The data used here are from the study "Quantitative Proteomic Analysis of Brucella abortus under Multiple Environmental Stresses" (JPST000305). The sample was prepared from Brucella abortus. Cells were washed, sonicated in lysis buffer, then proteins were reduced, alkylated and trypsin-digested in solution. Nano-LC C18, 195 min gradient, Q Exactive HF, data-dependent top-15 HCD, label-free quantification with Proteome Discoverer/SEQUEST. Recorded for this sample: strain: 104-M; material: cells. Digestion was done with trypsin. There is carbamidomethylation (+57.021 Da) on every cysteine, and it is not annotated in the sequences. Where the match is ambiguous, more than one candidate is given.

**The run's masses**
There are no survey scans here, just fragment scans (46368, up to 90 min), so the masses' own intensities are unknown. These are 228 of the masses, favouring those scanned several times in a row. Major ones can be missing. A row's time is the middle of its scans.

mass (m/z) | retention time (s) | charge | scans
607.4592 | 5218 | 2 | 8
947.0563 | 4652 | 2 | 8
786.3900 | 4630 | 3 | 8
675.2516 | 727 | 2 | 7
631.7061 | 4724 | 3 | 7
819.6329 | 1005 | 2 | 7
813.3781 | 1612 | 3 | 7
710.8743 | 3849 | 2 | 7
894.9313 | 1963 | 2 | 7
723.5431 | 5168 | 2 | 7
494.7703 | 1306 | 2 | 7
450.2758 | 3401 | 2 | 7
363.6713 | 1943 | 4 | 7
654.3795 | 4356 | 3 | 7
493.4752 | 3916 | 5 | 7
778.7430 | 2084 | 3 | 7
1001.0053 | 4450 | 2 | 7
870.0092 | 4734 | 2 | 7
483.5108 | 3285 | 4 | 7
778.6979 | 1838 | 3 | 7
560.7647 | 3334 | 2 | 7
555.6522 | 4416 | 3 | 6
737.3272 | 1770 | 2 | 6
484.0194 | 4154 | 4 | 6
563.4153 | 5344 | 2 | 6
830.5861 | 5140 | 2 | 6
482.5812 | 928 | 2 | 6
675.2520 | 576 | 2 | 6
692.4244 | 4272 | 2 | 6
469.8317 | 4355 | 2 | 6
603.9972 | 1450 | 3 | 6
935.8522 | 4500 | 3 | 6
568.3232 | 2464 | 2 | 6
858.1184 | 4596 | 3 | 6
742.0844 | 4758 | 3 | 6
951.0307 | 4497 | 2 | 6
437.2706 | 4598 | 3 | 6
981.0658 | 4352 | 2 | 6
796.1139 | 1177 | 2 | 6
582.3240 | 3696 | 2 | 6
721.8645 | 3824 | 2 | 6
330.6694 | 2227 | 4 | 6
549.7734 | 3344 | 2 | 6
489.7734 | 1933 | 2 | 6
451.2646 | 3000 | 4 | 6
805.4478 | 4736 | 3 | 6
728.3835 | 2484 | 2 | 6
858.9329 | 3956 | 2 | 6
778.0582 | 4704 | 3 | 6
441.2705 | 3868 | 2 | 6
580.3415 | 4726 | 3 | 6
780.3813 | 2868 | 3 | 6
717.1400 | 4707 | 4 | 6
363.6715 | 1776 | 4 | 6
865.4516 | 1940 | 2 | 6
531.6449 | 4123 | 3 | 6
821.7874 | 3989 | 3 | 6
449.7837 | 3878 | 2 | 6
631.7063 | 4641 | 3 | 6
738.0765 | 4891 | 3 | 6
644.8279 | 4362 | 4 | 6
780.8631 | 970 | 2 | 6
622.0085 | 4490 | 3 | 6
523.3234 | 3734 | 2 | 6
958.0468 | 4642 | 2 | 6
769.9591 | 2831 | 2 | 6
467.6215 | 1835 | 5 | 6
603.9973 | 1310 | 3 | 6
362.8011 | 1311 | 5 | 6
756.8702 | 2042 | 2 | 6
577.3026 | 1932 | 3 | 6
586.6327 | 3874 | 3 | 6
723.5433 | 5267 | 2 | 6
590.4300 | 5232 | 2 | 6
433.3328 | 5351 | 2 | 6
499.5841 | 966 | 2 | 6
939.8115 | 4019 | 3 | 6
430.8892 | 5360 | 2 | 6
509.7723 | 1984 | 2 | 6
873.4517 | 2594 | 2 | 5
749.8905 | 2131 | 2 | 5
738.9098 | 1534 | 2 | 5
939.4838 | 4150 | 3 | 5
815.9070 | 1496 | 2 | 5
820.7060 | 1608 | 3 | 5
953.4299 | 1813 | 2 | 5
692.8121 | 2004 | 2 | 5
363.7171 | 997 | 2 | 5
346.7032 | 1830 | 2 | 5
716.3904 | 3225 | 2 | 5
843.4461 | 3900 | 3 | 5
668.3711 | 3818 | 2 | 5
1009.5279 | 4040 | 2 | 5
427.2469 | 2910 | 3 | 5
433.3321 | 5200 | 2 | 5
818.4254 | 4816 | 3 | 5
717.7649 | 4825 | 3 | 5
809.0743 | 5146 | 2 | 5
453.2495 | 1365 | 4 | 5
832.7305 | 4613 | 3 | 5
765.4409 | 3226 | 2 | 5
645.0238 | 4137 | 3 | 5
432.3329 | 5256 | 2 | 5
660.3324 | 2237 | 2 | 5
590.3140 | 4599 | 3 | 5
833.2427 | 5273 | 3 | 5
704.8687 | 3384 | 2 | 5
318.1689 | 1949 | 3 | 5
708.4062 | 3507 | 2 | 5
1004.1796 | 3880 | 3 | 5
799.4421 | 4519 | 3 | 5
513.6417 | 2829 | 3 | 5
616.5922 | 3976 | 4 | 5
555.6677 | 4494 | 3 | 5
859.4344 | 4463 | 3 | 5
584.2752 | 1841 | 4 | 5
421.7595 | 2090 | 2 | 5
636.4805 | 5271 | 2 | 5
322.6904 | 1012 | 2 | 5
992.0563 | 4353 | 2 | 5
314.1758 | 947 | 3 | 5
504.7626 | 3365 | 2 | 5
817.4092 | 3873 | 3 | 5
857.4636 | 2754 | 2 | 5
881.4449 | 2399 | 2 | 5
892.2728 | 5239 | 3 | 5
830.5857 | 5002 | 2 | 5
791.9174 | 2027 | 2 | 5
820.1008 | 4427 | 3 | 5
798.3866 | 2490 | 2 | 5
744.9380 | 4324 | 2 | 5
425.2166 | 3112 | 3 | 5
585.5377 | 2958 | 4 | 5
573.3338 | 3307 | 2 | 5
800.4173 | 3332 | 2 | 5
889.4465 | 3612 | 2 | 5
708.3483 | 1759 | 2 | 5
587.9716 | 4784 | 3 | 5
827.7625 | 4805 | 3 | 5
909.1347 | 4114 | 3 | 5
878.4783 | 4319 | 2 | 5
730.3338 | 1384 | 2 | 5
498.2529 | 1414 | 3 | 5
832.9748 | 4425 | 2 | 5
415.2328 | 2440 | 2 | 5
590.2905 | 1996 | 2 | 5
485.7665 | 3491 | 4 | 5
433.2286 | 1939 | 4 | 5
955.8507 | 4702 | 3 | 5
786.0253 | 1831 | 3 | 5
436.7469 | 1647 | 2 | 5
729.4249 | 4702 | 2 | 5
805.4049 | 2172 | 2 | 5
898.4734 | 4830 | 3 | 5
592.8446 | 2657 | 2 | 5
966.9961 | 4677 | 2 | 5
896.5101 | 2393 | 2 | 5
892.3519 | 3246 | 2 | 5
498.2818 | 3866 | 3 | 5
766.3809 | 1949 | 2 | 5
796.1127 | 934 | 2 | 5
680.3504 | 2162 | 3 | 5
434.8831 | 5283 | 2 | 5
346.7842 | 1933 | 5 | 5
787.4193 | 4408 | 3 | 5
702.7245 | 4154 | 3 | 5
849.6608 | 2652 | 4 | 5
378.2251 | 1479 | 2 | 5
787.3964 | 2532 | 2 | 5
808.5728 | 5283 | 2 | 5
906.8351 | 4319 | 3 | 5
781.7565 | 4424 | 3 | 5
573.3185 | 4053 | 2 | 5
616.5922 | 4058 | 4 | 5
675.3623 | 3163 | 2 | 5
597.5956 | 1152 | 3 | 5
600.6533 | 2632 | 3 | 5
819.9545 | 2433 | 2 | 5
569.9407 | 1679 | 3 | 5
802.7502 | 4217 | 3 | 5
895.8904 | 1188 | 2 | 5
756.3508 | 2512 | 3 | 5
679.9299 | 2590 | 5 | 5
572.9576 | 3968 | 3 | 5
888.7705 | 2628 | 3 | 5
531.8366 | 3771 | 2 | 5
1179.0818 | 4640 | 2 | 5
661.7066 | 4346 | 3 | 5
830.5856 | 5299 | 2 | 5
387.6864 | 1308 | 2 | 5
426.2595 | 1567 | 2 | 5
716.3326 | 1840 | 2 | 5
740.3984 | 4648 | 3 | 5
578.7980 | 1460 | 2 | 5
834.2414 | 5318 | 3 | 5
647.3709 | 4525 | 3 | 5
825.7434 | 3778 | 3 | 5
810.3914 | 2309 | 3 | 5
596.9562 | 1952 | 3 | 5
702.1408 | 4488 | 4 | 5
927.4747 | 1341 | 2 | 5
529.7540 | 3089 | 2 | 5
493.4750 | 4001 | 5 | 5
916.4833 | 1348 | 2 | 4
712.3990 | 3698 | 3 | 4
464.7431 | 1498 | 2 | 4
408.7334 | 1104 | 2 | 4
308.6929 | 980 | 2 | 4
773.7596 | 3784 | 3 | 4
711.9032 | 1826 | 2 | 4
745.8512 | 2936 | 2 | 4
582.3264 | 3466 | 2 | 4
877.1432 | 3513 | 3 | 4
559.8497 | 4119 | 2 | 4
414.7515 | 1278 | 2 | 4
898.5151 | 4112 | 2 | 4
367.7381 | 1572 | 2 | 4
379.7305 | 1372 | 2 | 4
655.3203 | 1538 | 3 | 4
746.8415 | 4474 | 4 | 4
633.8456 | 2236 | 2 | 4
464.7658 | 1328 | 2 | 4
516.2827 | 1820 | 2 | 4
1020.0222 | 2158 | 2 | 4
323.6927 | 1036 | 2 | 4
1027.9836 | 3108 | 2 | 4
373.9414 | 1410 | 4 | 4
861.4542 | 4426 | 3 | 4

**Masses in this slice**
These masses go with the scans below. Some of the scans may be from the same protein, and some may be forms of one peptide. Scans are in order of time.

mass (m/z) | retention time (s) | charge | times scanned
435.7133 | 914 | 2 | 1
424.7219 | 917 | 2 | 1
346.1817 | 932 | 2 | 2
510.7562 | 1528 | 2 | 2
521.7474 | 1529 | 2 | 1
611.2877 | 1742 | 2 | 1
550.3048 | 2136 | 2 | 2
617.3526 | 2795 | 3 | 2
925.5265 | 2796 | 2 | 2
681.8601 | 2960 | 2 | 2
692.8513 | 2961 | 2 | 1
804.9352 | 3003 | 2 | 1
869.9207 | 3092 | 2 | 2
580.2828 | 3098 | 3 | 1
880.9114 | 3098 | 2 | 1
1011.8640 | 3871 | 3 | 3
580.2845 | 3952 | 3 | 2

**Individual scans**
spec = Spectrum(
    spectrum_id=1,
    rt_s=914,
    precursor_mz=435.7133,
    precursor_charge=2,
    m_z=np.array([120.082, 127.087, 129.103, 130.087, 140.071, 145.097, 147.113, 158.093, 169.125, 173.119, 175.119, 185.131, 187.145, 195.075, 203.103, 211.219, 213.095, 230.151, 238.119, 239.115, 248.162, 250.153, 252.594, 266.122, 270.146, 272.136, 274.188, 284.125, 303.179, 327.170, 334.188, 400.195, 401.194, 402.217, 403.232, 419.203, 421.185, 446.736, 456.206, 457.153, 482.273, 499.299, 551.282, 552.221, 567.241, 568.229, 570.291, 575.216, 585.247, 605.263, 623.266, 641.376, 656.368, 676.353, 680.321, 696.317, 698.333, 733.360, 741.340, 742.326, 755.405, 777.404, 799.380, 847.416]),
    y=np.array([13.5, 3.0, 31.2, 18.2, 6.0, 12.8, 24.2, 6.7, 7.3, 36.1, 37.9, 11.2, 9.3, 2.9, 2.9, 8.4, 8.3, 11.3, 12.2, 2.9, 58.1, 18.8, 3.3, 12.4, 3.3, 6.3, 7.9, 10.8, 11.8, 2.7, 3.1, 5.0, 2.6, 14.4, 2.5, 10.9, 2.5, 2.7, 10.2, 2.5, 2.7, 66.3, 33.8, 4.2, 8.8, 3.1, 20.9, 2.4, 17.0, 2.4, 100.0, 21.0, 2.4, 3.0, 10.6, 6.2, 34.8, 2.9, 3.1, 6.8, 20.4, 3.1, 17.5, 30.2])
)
Leading candidate: ATIEADTK, carrying a sodium ion in place of a proton (+21.982 Da) at an undetermined site
Est. probability: 90%
Source protein: Probable peptidyl-prolyl cis-trans isomerase (ppi, Q57D43)
Fragment assignments: {"y1-H2O+": 129.103, "y1-NH3+": 130.087, "a2+": 145.097, "y1+": 147.113, "y2-H2O+": 230.151, "y2+": 248.162, "y5-H2O++": 284.125, "y7++": 400.195, "y4+": 456.206, "y5-H2O+": 567.241, "y5-NH3+": 568.229, "y5+": 585.247, "b6-H2O+": 605.263, "b6+": 623.266, "y6-H2O+": 680.321, "y6+": 698.333, "y7+": 799.380}

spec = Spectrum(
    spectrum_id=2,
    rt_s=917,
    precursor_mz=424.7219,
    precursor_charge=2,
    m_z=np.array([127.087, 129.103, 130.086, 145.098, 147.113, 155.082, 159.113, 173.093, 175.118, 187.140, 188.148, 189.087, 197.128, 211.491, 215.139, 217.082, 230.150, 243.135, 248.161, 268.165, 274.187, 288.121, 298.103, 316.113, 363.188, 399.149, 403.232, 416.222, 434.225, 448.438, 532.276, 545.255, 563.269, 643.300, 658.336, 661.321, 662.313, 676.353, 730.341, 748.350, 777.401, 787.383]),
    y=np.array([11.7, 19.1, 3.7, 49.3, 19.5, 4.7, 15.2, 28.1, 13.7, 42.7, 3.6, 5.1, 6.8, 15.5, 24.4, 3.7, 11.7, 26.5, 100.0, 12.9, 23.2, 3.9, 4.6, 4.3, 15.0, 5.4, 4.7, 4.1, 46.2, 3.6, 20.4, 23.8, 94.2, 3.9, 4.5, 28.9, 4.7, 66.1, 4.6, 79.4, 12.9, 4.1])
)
Compared with scan 1, this peptide measures about 21.98 Da lighter. Recurring here: scan 1's y1+ and y2+. Moved by the same mass: that scan's y4+ to 434.225, y5+ to 563.269, y6+ to 676.353, y7+ to 777.401.
Leading candidate: ATIEADTK
Est. probability: 99%
Source protein: Probable peptidyl-prolyl cis-trans isomerase (ppi, Q57D43)
Fragment assignments: {"y1-H2O+": 129.103, "y1-NH3+": 130.086, "a2+": 145.098, "y1+": 147.113, "b2-H2O+": 155.082, "b2+": 173.093, "int. DT-CO": 189.087, "int. TI-H2O": 197.128, "int. TI": 215.139, "int. DT": 217.082, "y2-H2O+": 230.150, "int. IE": 243.135, "y2+": 248.161, "b3-H2O+": 268.165, "int. ADT": 288.121, "int. EAD-H2O": 298.103, "int. EAD": 316.113, "y3+": 363.188, "y4+": 434.225, "y5-H2O+": 545.255, "y5+": 563.269, "y6-H2O+": 658.336, "y6+": 676.353, "y7+": 777.401}

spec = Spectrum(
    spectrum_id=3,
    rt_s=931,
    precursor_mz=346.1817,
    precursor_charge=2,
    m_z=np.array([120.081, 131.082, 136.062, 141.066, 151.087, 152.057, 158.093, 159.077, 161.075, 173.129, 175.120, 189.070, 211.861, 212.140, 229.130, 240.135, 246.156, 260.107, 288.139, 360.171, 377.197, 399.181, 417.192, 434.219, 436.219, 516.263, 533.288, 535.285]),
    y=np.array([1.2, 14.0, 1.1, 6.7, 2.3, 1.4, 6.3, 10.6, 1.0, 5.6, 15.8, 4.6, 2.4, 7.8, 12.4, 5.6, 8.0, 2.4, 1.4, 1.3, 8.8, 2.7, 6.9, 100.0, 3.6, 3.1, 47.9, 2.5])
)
Leading candidate: GTVGMAR
Est. probability: 99%
Source protein: Probable peptidyl-prolyl cis-trans isomerase (ppi, Q57D43)
Fragment assignments: {"a2+": 131.082, "b2-H2O+": 141.066, "y1-NH3+": 158.093, "b2+": 159.077, "int. GM-CO": 161.075, "y1+": 175.120, "int. GM": 189.070, "y2-NH3+": 229.130, "b3-H2O+": 240.135, "y2+": 246.156, "int. GMA": 260.107, "int. VGM": 288.139, "y3-NH3+": 360.171, "y3+": 377.197, "y4-NH3+": 417.192, "y4+": 434.219, "y5-NH3+": 516.263, "y5+": 533.288}

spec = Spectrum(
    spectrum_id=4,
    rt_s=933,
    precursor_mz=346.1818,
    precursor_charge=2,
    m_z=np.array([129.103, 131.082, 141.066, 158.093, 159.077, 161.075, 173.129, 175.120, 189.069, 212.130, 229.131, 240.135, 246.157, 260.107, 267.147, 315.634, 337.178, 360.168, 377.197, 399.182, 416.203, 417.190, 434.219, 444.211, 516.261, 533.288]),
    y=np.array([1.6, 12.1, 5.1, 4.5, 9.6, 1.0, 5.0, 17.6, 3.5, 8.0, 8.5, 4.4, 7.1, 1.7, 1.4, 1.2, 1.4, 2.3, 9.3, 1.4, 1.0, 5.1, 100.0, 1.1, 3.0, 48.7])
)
Same precursor as scan 3 and at about the same time. Shared peaks include scan 3's b2+, y1+, y2+, y3+, y4+ and y5+.
Leading candidate: GTVGMAR
Est. probability: 99%
Source protein: Probable peptidyl-prolyl cis-trans isomerase (ppi, Q57D43)
Fragment assignments: {"a2+": 131.082, "b2-H2O+": 141.066, "y1-NH3+": 158.093, "b2+": 159.077, "int. GM-CO": 161.075, "y1+": 175.120, "int. GM": 189.069, "y2-NH3+": 229.131, "b3-H2O+": 240.135, "y2+": 246.157, "int. GMA": 260.107, "y5++": 267.147, "precursor-H2O++": 337.178, "y3-NH3+": 360.168, "y3+": 377.197, "y4-NH3+": 417.190, "y4+": 434.219, "y5-NH3+": 516.261, "y5+": 533.288}

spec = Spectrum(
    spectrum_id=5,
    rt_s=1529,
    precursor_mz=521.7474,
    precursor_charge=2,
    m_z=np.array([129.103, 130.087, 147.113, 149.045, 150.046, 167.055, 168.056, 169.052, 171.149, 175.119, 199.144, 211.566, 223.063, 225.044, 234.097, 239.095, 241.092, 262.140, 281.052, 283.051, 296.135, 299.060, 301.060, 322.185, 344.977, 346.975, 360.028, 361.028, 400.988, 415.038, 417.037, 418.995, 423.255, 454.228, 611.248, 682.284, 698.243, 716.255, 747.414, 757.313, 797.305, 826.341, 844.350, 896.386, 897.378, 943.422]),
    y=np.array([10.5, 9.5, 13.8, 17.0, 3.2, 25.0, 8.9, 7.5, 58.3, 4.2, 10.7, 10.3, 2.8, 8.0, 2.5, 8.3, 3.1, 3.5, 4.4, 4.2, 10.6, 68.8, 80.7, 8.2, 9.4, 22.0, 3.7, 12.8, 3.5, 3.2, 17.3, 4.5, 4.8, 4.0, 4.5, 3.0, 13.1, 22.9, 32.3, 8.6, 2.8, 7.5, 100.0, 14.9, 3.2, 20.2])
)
Leading candidate: VVSGMDAVDK plus a sodium ion in place of a proton (+21.982 Da), site not determined
Est. probability: 90%
Source protein: Probable peptidyl-prolyl cis-trans isomerase (ppi, Q57D43)
Fragment assignments: {"y1-H2O+": 129.103, "y1-NH3+": 130.087, "y1+": 147.113, "a2+": 171.149, "b2+": 199.144, "y2+": 262.140, "b6+": 611.248, "b7+": 682.284, "y7+": 757.313, "y8-H2O+": 826.341, "y8+": 844.350, "b9+": 896.386, "y9+": 943.422}

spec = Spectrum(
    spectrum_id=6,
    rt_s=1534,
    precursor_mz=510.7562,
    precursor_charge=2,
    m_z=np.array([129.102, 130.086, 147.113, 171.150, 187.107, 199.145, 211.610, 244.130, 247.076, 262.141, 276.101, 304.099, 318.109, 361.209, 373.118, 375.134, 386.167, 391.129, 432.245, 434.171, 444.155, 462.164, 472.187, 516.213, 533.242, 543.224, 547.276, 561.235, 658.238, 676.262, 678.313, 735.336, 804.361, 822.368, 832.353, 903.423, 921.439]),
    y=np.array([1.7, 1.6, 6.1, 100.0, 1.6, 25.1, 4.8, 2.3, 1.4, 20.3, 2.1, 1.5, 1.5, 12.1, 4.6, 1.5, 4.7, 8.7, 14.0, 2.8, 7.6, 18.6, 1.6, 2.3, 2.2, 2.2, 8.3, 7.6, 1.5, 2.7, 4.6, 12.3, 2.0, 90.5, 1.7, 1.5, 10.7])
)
Relative to scan 5, the neutral mass is about 21.98 Da lighter. The peaks in common include scan 5's b2+, y1+ and y2+. Moved by the same mass: scan 5's y7+ to 735.336, y8+ to 822.368, y9+ to 921.439.
Leading candidate: VVSGMDAVDK
Est. probability: 99%
Source protein: Probable peptidyl-prolyl cis-trans isomerase (ppi, Q57D43)
Fragment assignments: {"y1-H2O+": 129.102, "y1-NH3+": 130.086, "y1+": 147.113, "a2+": 171.150, "int. VS": 187.107, "b2+": 199.145, "y2-H2O+": 244.130, "int. MD": 247.076, "y2+": 262.141, "int. SGM": 276.101, "int. GMD": 304.099, "y3+": 361.209, "int. GMDA": 375.134, "int. SGMD": 391.129, "y4+": 432.245, "y5+": 547.276, "y6+": 678.313, "y7+": 735.336, "y8-H2O+": 804.361, "y8+": 822.368, "y9-H2O+": 903.423, "y9+": 921.439}

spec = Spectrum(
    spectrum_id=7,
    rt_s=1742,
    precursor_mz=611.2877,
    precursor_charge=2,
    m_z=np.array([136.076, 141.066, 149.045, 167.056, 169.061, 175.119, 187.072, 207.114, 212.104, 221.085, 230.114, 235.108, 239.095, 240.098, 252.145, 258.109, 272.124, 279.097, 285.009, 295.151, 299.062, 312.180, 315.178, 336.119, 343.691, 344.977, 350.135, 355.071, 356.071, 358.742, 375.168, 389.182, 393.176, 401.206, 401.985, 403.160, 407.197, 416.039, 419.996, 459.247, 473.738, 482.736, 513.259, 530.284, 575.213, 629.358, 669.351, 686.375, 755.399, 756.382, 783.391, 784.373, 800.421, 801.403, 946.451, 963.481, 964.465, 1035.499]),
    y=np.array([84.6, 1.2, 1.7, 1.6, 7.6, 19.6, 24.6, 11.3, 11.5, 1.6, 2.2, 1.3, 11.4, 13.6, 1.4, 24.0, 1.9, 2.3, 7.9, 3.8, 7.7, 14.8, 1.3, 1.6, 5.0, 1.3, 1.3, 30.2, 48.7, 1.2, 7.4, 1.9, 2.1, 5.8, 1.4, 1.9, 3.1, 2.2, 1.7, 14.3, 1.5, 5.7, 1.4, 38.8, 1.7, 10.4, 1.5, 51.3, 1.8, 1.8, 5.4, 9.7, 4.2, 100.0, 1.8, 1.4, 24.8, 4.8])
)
Leading candidate: EGAYN(+0.98)GVAFHR
Est. probability: 99%
Source protein: Probable peptidyl-prolyl cis-trans isomerase (ppi, Q57D43)
Fragment assignments: {"imm Y": 136.076, "b2-H2O+": 169.061, "y1+": 175.119, "b2+": 187.072, "int. AY-CO": 207.114, "a3+": 230.114, "int. AY": 235.108, "b3-H2O+": 240.098, "b3+": 258.109, "int. N(+0.98)GV": 272.124, "int. YN(+0.98)": 279.097, "y2-NH3+": 295.151, "y2+": 312.180, "y5++": 315.178, "int. YN(+0.98)G": 336.119, "y6++": 343.691, "int. AYN(+0.98)": 350.135, "y7++": 401.206, "b4-H2O+": 403.160, "y3+": 459.247, "y8++": 482.736, "y4-NH3+": 513.259, "y4+": 530.284, "b6-H2O+": 575.213, "y5+": 629.358, "y6-NH3+": 669.351, "y6+": 686.375, "y7-NH3+": 784.373, "y7+": 801.403, "y8+": 964.465, "y9+": 1035.499}

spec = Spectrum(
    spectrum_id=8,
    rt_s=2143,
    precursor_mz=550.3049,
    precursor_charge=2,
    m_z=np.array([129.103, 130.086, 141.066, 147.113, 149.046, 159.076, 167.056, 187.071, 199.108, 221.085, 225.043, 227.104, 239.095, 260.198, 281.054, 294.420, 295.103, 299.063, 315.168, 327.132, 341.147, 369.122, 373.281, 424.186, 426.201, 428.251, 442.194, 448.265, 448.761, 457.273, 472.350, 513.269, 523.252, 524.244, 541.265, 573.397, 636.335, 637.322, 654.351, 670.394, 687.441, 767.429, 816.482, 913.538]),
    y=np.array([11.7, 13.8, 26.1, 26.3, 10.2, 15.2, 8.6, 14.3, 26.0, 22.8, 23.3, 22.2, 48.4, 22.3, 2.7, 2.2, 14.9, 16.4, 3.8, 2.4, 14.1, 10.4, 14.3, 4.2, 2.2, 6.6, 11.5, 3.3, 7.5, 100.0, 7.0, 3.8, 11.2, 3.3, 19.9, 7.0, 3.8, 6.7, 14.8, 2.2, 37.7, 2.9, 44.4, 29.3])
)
Leading candidate: ADPENTVILK
Est. probability: 99%
Source protein: Probable peptidyl-prolyl cis-trans isomerase (ppi, Q57D43)
Fragment assignments: {"y1-H2O+": 129.103, "y1-NH3+": 130.086, "y1+": 147.113, "a2+": 159.076, "b2+": 187.071, "int. PE-CO": 199.108, "int. PE": 227.104, "y2+": 260.198, "int. NTV": 315.168, "int. PEN": 341.147, "y3+": 373.281, "int. NTVI": 428.251, "int. PENT": 442.194, "y8-H2O++": 448.265, "y8-NH3++": 448.761, "y8++": 457.273, "y4+": 472.350, "int. PENTV": 541.265, "y5+": 573.397, "int. PENTVI": 654.351, "y6+": 687.441, "y7+": 816.482, "y8+": 913.538}

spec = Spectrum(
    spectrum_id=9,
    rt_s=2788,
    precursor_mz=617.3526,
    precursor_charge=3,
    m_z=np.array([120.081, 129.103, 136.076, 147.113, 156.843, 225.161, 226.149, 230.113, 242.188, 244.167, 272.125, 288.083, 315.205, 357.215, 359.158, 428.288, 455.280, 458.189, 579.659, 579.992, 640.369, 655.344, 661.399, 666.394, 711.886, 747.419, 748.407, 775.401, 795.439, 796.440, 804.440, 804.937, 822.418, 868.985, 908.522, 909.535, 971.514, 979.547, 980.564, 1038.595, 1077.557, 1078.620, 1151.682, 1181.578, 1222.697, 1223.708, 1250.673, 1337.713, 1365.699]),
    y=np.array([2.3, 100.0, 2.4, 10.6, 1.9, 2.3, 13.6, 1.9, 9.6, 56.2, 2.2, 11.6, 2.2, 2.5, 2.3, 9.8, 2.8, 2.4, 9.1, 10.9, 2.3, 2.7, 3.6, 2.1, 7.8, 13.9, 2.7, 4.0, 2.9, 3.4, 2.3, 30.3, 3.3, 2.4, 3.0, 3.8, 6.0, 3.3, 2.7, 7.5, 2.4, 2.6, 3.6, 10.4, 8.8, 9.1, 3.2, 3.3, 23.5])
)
Leading candidate: LKDGDVALEIRPDLAPK
Est. probability: 99%
Source protein: Probable peptidyl-prolyl cis-trans isomerase (ppi, Q57D43)
Fragment assignments: {"y1-H2O+": 129.103, "y1+": 147.113, "b2-NH3+": 225.161, "b2+": 242.188, "y2+": 244.167, "int. GDV": 272.125, "int. DGD": 288.083, "y3+": 315.205, "b3+": 357.215, "y4+": 428.288, "y8++": 455.280, "y16+++": 579.659, "y16+++ isotope": 579.992, "y6+": 640.369, "y12++": 661.399, "b13++": 711.886, "y14++": 747.419, "y15++": 804.937, "y16++": 868.985, "y9+": 1038.595, "y10+": 1151.682}

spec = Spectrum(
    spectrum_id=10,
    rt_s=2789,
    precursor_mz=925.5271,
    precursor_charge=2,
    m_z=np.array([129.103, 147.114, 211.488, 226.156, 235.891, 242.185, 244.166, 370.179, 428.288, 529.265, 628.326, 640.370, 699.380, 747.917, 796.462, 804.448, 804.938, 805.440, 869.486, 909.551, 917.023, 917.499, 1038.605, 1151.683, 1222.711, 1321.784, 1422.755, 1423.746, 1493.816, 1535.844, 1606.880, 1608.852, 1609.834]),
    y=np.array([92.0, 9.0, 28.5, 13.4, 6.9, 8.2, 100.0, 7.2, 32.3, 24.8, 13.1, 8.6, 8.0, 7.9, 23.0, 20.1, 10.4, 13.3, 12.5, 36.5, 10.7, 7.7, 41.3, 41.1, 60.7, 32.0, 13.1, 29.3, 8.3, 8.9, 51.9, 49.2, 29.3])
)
Same neutral mass as scan 9, in a different charge state and at about the same time. Recurring here: that scan's b2+, y1+, y2+, y4+, y6+, y9+, y10+ and y15++.
Leading candidate: LKDGDVALEIRPDLAPK
Est. probability: 99%
Source protein: Probable peptidyl-prolyl cis-trans isomerase (ppi, Q57D43)
Fragment assignments: {"y1-H2O+": 129.103, "y1+": 147.114, "y2-H2O+": 226.156, "b2+": 242.185, "y2+": 244.166, "y4+": 428.288, "b5+": 529.265, "b6+": 628.326, "y6+": 640.370, "b7+": 699.380, "y7+": 796.462, "y15++": 804.938, "y15++ isotope": 805.440, "y8+": 909.551, "precursor-NH3++": 917.023, "y9+": 1038.605, "y10+": 1151.683, "y11+": 1222.711, "y12+": 1321.784, "b13+": 1422.755, "y14+": 1493.816, "b14+": 1535.844, "b15+": 1606.880, "y15+": 1608.852}

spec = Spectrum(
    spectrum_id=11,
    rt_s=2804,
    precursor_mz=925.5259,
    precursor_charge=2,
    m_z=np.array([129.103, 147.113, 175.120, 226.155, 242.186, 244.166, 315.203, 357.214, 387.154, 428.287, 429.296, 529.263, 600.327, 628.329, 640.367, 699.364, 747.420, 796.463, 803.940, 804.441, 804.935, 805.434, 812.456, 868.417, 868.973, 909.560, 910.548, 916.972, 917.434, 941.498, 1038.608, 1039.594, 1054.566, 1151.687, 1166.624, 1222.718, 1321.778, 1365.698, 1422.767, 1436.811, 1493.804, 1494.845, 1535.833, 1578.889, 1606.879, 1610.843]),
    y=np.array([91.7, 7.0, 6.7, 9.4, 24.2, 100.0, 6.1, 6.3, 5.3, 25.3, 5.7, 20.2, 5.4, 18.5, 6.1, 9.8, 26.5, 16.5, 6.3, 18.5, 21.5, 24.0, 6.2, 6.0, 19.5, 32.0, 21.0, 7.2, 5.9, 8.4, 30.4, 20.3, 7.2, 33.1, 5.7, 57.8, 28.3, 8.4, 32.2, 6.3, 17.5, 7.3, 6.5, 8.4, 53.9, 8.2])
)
The same neutral mass as scan 9, in a different charge state and at about the same time. Recurring here: scan 9's y3+, y4+, y6+, y9+, y10+, y14++, y15++ and y16++.
Leading candidate: LKDGDVALEIRPDLAPK
Est. probability: 99%
Source protein: Probable peptidyl-prolyl cis-trans isomerase (ppi, Q57D43)
Fragment assignments: {"y1-H2O+": 129.103, "y1+": 147.113, "y2-H2O+": 226.155, "b2+": 242.186, "y2+": 244.166, "y3+": 315.203, "b3+": 357.214, "int. DGDV": 387.154, "y4+": 428.287, "b5+": 529.263, "b6+": 628.329, "y6+": 640.367, "b7+": 699.364, "y14++": 747.420, "y7+": 796.463, "b15++": 803.940, "y15++": 804.935, "y15++ isotope": 805.434, "b8+": 812.456, "y16++": 868.973, "y8+": 909.560, "b9+": 941.498, "y9+": 1038.608, "b10+": 1054.566, "y10+": 1151.687, "y11+": 1222.718, "y12+": 1321.778, "b13+": 1422.767, "y13+": 1436.811, "y14+": 1493.804, "b14+": 1535.833, "a15+": 1578.889, "b15+": 1606.879}

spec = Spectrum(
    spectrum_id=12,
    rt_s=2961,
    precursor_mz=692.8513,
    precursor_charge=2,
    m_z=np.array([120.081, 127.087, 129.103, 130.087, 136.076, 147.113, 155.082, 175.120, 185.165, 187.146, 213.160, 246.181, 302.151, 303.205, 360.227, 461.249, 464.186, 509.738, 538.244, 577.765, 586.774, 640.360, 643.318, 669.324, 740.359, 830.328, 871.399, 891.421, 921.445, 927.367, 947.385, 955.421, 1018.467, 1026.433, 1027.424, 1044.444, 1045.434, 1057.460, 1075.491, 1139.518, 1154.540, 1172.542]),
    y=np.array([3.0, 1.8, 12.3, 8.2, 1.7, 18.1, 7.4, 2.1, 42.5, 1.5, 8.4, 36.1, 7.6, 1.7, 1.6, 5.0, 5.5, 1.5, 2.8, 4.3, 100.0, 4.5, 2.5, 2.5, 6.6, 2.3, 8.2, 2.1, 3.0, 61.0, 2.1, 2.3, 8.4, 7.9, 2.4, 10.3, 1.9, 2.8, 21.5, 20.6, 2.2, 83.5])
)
Leading candidate: VIPGFMAQTGDVK with a sodium ion in place of a proton (+21.982 Da); the site is not settled
Est. probability: 90%
Source protein: Probable peptidyl-prolyl cis-trans isomerase (ppi, Q57D43)
Fragment assignments: {"imm F": 120.081, "int. PG-CO": 127.087, "y1-H2O+": 129.103, "y1-NH3+": 130.087, "y1+": 147.113, "int. PG": 155.082, "a2+": 185.165, "b2+": 213.160, "y2+": 246.181, "int. PGF": 302.151, "y9++": 509.738, "y10++": 538.244, "y11-H2O++": 577.765, "y11++": 586.774, "y12++": 643.318, "y6+": 669.324, "y7+": 740.359, "y8+": 871.399, "y9+": 1018.467, "y10+": 1075.491, "b11+": 1139.518, "y11-H2O+": 1154.540, "y11+": 1172.542}

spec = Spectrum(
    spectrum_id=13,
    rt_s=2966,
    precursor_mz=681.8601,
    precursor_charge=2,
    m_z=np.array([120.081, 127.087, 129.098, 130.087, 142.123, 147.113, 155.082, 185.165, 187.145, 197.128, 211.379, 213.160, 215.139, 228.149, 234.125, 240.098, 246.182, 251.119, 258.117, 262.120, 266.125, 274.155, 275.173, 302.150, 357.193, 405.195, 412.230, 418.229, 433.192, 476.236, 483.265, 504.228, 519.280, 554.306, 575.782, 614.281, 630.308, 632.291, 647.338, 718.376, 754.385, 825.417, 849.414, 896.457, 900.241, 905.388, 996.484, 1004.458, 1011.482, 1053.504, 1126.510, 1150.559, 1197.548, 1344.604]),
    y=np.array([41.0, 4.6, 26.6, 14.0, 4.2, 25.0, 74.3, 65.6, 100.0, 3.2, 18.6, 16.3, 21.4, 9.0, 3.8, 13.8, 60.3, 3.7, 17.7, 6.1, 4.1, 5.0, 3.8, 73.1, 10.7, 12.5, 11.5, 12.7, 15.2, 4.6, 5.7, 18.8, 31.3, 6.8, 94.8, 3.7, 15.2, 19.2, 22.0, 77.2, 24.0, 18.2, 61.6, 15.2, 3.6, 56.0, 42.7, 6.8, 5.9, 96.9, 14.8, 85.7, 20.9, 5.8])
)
Against scan 12, the neutral mass is about 21.98 Da lighter. The peaks in common include scan 12's b2+, y1+ and y2+. Shifted by that mass: scan 12's y6+ to 647.338, y7+ to 718.376, y8+ to 849.414, y9+ to 996.484, y10+ to 1053.504.
Leading candidate: VIPGFMAQTGDVK
Est. probability: 99%
Source protein: Probable peptidyl-prolyl cis-trans isomerase (ppi, Q57D43)
Fragment assignments: {"imm F": 120.081, "int. PG-CO": 127.087, "y1-NH3+": 130.087, "y1+": 147.113, "int. PG": 155.082, "a2+": 185.165, "b2+": 213.160, "y2+": 246.182, "int. PGF": 302.150, "y4+": 418.229, "int. PGFM": 433.192, "int. PGFMA": 504.228, "y5+": 519.280, "y11++": 575.782, "y6-NH3+": 630.308, "int. PGFMAQ": 632.291, "y6+": 647.338, "y7+": 718.376, "y8+": 849.414, "y9+": 996.484, "y10+": 1053.504, "y11+": 1150.559}

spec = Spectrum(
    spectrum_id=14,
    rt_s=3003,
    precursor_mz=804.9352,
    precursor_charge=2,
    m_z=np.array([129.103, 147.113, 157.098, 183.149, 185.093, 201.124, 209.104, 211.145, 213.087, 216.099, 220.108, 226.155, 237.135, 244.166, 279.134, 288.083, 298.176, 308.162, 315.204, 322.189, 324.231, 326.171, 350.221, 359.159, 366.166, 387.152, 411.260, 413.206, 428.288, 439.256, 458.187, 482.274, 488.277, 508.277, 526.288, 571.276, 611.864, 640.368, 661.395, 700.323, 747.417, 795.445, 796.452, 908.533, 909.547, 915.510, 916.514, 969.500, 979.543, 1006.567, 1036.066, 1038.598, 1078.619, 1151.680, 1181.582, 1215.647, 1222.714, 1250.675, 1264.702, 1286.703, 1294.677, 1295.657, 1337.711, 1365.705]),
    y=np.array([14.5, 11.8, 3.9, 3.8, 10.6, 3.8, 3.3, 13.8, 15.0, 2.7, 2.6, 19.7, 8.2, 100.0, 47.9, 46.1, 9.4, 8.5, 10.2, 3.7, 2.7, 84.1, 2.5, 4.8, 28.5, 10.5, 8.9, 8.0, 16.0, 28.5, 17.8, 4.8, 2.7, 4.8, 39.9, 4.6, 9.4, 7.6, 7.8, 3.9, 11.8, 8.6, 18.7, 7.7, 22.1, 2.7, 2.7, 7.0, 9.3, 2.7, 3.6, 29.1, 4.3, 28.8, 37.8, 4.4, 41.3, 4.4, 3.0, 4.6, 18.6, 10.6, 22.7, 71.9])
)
Compared with scan 9, the neutral mass is about 241.18 Da lighter. The peaks in common include scan 9's y2+, y3+, y4+, y6+, y9+, y10+, y12++ and y14++.
Leading candidate: DGDVALEIRPDLAPK
Est. probability: 99%
Source protein: Probable peptidyl-prolyl cis-trans isomerase (ppi, Q57D43)
Fragment assignments: {"y1-H2O+": 129.103, "y1+": 147.113, "int. PD-CO": 185.093, "int. PD": 213.087, "y2-H2O+": 226.155, "y2+": 244.166, "b3+": 288.083, "y3-NH3+": 298.176, "y3+": 315.204, "int. PDL": 326.171, "a4+": 359.159, "b4+": 387.152, "y4-NH3+": 411.260, "y4+": 428.288, "b5+": 458.187, "int. IRPD": 482.274, "y5-NH3+": 526.288, "b6+": 571.276, "y11++": 611.864, "y6+": 640.368, "y12++": 661.395, "b7+": 700.323, "y14++": 747.417, "y8+": 909.547, "b9+": 969.500, "y9+": 1038.598, "y10+": 1151.680, "b11+": 1181.582, "y11+": 1222.714, "b12+": 1294.677, "a13+": 1337.711, "b13+": 1365.705}

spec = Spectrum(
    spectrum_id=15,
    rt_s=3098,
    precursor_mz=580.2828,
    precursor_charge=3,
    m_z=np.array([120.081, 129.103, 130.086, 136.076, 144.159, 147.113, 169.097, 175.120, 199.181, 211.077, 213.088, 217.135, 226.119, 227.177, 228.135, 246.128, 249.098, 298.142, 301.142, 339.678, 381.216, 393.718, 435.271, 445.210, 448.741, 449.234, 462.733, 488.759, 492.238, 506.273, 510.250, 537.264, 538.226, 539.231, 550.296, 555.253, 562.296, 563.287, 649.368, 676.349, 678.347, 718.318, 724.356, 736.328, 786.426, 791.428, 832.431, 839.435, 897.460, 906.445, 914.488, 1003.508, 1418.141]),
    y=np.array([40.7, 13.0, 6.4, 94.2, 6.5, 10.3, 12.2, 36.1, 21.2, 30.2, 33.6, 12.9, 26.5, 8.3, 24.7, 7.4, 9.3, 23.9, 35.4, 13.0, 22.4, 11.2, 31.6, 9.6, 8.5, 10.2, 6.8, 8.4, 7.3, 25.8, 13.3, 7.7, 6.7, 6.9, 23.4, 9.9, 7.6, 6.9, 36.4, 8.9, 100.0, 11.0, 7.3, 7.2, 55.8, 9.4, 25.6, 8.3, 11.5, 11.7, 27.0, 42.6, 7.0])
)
Leading candidate: VGTGGSNYPDLPAEFSK
Est. probability: 90%
Source protein: Probable peptidyl-prolyl cis-trans isomerase (ppi, Q57D43)
Fragment assignments: {"imm F": 120.081, "a2+": 129.103, "y1-NH3+": 130.086, "imm Y": 136.076, "y1+": 147.113, "int. PAE": 298.142, "y6++": 339.678, "y3+": 381.216, "int. PAEF": 445.210, "y4-H2O+": 492.238, "y4+": 510.250, "b7-H2O+": 555.253, "y5-H2O+": 563.287, "y6+": 678.347, "b8-H2O+": 718.318, "b8+": 736.328, "y7+": 791.428, "y8+": 906.445, "y9+": 1003.508}

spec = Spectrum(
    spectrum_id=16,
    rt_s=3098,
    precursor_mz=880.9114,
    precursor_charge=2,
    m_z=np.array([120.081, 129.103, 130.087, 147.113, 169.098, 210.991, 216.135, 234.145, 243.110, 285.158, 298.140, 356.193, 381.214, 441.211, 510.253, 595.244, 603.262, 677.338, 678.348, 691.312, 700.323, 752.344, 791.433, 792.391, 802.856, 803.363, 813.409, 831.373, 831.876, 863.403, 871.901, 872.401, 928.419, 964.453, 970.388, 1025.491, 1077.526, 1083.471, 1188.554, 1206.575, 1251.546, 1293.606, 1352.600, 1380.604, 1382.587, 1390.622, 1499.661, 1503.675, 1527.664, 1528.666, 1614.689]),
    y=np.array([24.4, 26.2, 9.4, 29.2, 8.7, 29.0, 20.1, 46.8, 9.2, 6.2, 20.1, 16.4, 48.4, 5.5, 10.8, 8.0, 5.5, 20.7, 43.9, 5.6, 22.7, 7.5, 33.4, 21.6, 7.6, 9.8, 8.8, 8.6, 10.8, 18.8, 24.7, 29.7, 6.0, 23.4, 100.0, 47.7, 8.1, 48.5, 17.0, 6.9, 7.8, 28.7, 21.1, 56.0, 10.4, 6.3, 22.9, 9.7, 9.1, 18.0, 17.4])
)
Relative to scan 15, the neutral mass is about 21.98 Da heavier. Shared peaks include that scan's y1+, y3+, y4+, y6+ and y7+. Moved by the same mass: scan 15's y9+ to 1025.491.
Leading candidate: VGTGGSNYPDLPAEFSK and a sodium ion in place of a proton (+21.982 Da), position not fixed by the fragments
Est. probability: 90%
Source protein: Probable peptidyl-prolyl cis-trans isomerase (ppi, Q57D43)
Fragment assignments: {"imm F": 120.081, "a2+": 129.103, "y1-NH3+": 130.087, "y1+": 147.113, "int. PA": 169.098, "y2-H2O+": 216.135, "y2+": 234.145, "int. PAE": 298.140, "y3+": 381.214, "b6-H2O+": 441.211, "y4+": 510.253, "y6+": 678.348, "y14++": 752.344, "y7+": 791.433, "y15++": 802.856, "y15++ isotope": 803.363, "y16++": 831.373, "y16++ isotope": 831.876, "precursor-H2O++": 871.901, "precursor-NH3++": 872.401, "b10+": 970.388, "y9+": 1025.491, "b11+": 1083.471, "y10+": 1188.554, "a14+": 1352.600, "b14+": 1380.604, "y14+": 1503.675, "b15+": 1527.664, "b16+": 1614.689}

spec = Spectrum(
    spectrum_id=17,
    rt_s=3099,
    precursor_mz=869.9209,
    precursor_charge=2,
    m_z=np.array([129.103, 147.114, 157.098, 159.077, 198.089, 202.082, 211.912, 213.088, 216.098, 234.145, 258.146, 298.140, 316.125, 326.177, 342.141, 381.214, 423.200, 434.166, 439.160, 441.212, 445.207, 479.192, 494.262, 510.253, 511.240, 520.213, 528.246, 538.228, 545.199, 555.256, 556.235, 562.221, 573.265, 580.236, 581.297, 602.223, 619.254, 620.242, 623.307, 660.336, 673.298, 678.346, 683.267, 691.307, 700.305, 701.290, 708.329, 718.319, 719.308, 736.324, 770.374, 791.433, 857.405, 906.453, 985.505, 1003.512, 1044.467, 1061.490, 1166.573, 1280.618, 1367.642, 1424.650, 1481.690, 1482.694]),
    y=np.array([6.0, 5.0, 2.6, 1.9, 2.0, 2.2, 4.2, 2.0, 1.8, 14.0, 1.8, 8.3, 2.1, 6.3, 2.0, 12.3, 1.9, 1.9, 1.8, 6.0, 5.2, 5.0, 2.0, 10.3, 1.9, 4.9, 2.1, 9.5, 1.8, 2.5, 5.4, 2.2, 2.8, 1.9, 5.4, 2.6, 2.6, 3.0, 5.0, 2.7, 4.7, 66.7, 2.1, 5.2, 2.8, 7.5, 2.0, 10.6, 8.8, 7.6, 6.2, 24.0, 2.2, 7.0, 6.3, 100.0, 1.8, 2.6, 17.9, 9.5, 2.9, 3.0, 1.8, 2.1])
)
Same neutral mass as scan 15, in a different charge state and at about the same time. Shared peaks include that scan's b8+, y1+, y3+, y4+, y6+, y7+, y8+ and y9+.
Leading candidate: VGTGGSNYPDLPAEFSK
Est. probability: 99%
Source protein: Probable peptidyl-prolyl cis-trans isomerase (ppi, Q57D43)
Fragment assignments: {"a2+": 129.103, "y1+": 147.114, "b2+": 157.098, "int. GT": 159.077, "int. GTG-H2O": 198.089, "int. SN": 202.082, "int. PD": 213.088, "int. GTG": 216.098, "y2+": 234.145, "b3+": 258.146, "int. PAE": 298.140, "int. GGSN": 316.125, "y3+": 381.214, "b6-H2O+": 441.212, "int. PAEF": 445.207, "int. PDLPA": 494.262, "y4+": 510.253, "b7-H2O+": 555.256, "b7-NH3+": 556.235, "b7+": 573.265, "y5+": 581.297, "int. PDLPAE": 623.307, "y6-H2O+": 660.336, "y6+": 678.346, "a8+": 708.329, "b8-H2O+": 718.319, "b8-NH3+": 719.308, "b8+": 736.324, "y7+": 791.433, "y8+": 906.453, "y9-H2O+": 985.505, "y9+": 1003.512, "b11-NH3+": 1044.467, "b11+": 1061.490, "y10+": 1166.573, "y11+": 1280.618, "y12+": 1367.642, "y14+": 1481.690, "y14+ isotope": 1482.694}

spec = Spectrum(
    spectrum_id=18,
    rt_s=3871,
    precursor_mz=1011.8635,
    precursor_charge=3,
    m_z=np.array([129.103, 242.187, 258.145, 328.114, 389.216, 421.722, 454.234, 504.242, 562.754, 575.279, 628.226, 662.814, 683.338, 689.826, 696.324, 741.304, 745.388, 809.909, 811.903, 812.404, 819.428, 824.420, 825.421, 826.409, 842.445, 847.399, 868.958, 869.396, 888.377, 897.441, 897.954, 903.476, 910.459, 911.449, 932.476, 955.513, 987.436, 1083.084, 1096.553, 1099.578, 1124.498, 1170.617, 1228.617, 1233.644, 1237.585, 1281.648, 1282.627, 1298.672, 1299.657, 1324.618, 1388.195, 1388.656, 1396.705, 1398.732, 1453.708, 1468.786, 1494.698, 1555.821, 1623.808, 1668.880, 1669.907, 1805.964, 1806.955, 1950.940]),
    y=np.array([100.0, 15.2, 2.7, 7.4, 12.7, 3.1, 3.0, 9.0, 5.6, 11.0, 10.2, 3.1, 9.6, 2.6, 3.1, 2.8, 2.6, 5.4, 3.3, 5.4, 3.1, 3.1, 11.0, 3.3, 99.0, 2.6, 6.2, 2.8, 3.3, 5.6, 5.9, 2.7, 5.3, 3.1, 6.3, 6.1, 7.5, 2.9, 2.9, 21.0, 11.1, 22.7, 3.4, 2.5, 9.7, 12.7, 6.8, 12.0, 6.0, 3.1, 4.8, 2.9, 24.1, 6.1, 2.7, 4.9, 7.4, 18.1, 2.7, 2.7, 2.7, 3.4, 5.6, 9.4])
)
Leading candidate: no peptide assigned

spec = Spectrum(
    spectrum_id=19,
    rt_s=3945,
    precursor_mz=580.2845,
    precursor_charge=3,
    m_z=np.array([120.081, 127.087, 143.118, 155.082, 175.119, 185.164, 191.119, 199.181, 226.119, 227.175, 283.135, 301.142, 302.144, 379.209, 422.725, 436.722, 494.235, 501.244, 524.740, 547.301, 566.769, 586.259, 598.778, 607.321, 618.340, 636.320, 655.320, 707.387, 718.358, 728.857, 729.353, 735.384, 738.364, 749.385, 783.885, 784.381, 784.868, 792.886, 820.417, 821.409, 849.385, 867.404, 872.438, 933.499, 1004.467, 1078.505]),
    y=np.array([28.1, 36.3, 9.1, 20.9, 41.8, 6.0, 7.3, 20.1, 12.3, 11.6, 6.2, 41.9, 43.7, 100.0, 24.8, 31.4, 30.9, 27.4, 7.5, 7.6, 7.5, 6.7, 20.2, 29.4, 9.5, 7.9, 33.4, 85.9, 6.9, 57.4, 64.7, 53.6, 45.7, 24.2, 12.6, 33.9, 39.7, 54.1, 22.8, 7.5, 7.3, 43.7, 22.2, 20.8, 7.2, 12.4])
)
Leading candidate: unassigned

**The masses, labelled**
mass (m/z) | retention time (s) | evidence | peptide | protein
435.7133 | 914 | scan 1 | ATIEADTK with a sodium ion in place of a proton (+21.982 Da) (unlocalised) | ppi
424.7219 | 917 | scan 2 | ATIEADTK | ppi
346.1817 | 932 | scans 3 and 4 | GTVGMAR | ppi
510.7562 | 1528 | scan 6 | VVSGMDAVDK | ppi
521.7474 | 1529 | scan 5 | VVSGMDAVDK + a sodium ion in place of a proton (+21.982 Da) (site open) | ppi
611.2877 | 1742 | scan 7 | EGAYN(+0.98)GVAFHR | ppi
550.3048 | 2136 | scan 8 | ADPENTVILK | ppi
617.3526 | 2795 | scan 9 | LKDGDVALEIRPDLAPK | ppi
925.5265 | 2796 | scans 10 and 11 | LKDGDVALEIRPDLAPK | ppi
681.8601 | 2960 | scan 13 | VIPGFMAQTGDVK | ppi
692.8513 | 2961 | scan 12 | VIPGFMAQTGDVK plus a sodium ion in place of a proton (+21.982 Da), site not determined | ppi
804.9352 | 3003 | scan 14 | DGDVALEIRPDLAPK | ppi
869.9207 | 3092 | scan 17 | VGTGGSNYPDLPAEFSK | ppi
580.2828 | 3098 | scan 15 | VGTGGSNYPDLPAEFSK | ppi
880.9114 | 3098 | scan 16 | VGTGGSNYPDLPAEFSK with a sodium ion in place of a proton (+21.982 Da); the site is not settled | ppi
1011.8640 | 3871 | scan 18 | not assigned | -
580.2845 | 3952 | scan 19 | not assigned | -

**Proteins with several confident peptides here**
- Scans 1, 2, 3, 4, 5, 6, 7, 8, 9, 10, 11, 12, 13, 14, 15, 16 and 17: 9 peptides of Probable peptidyl-prolyl cis-trans isomerase (ppi, Q57D43). These scans cover residues 27-53, 64-87, 100-116, 122-128, 159-168 and 189-196 of its 196 residues.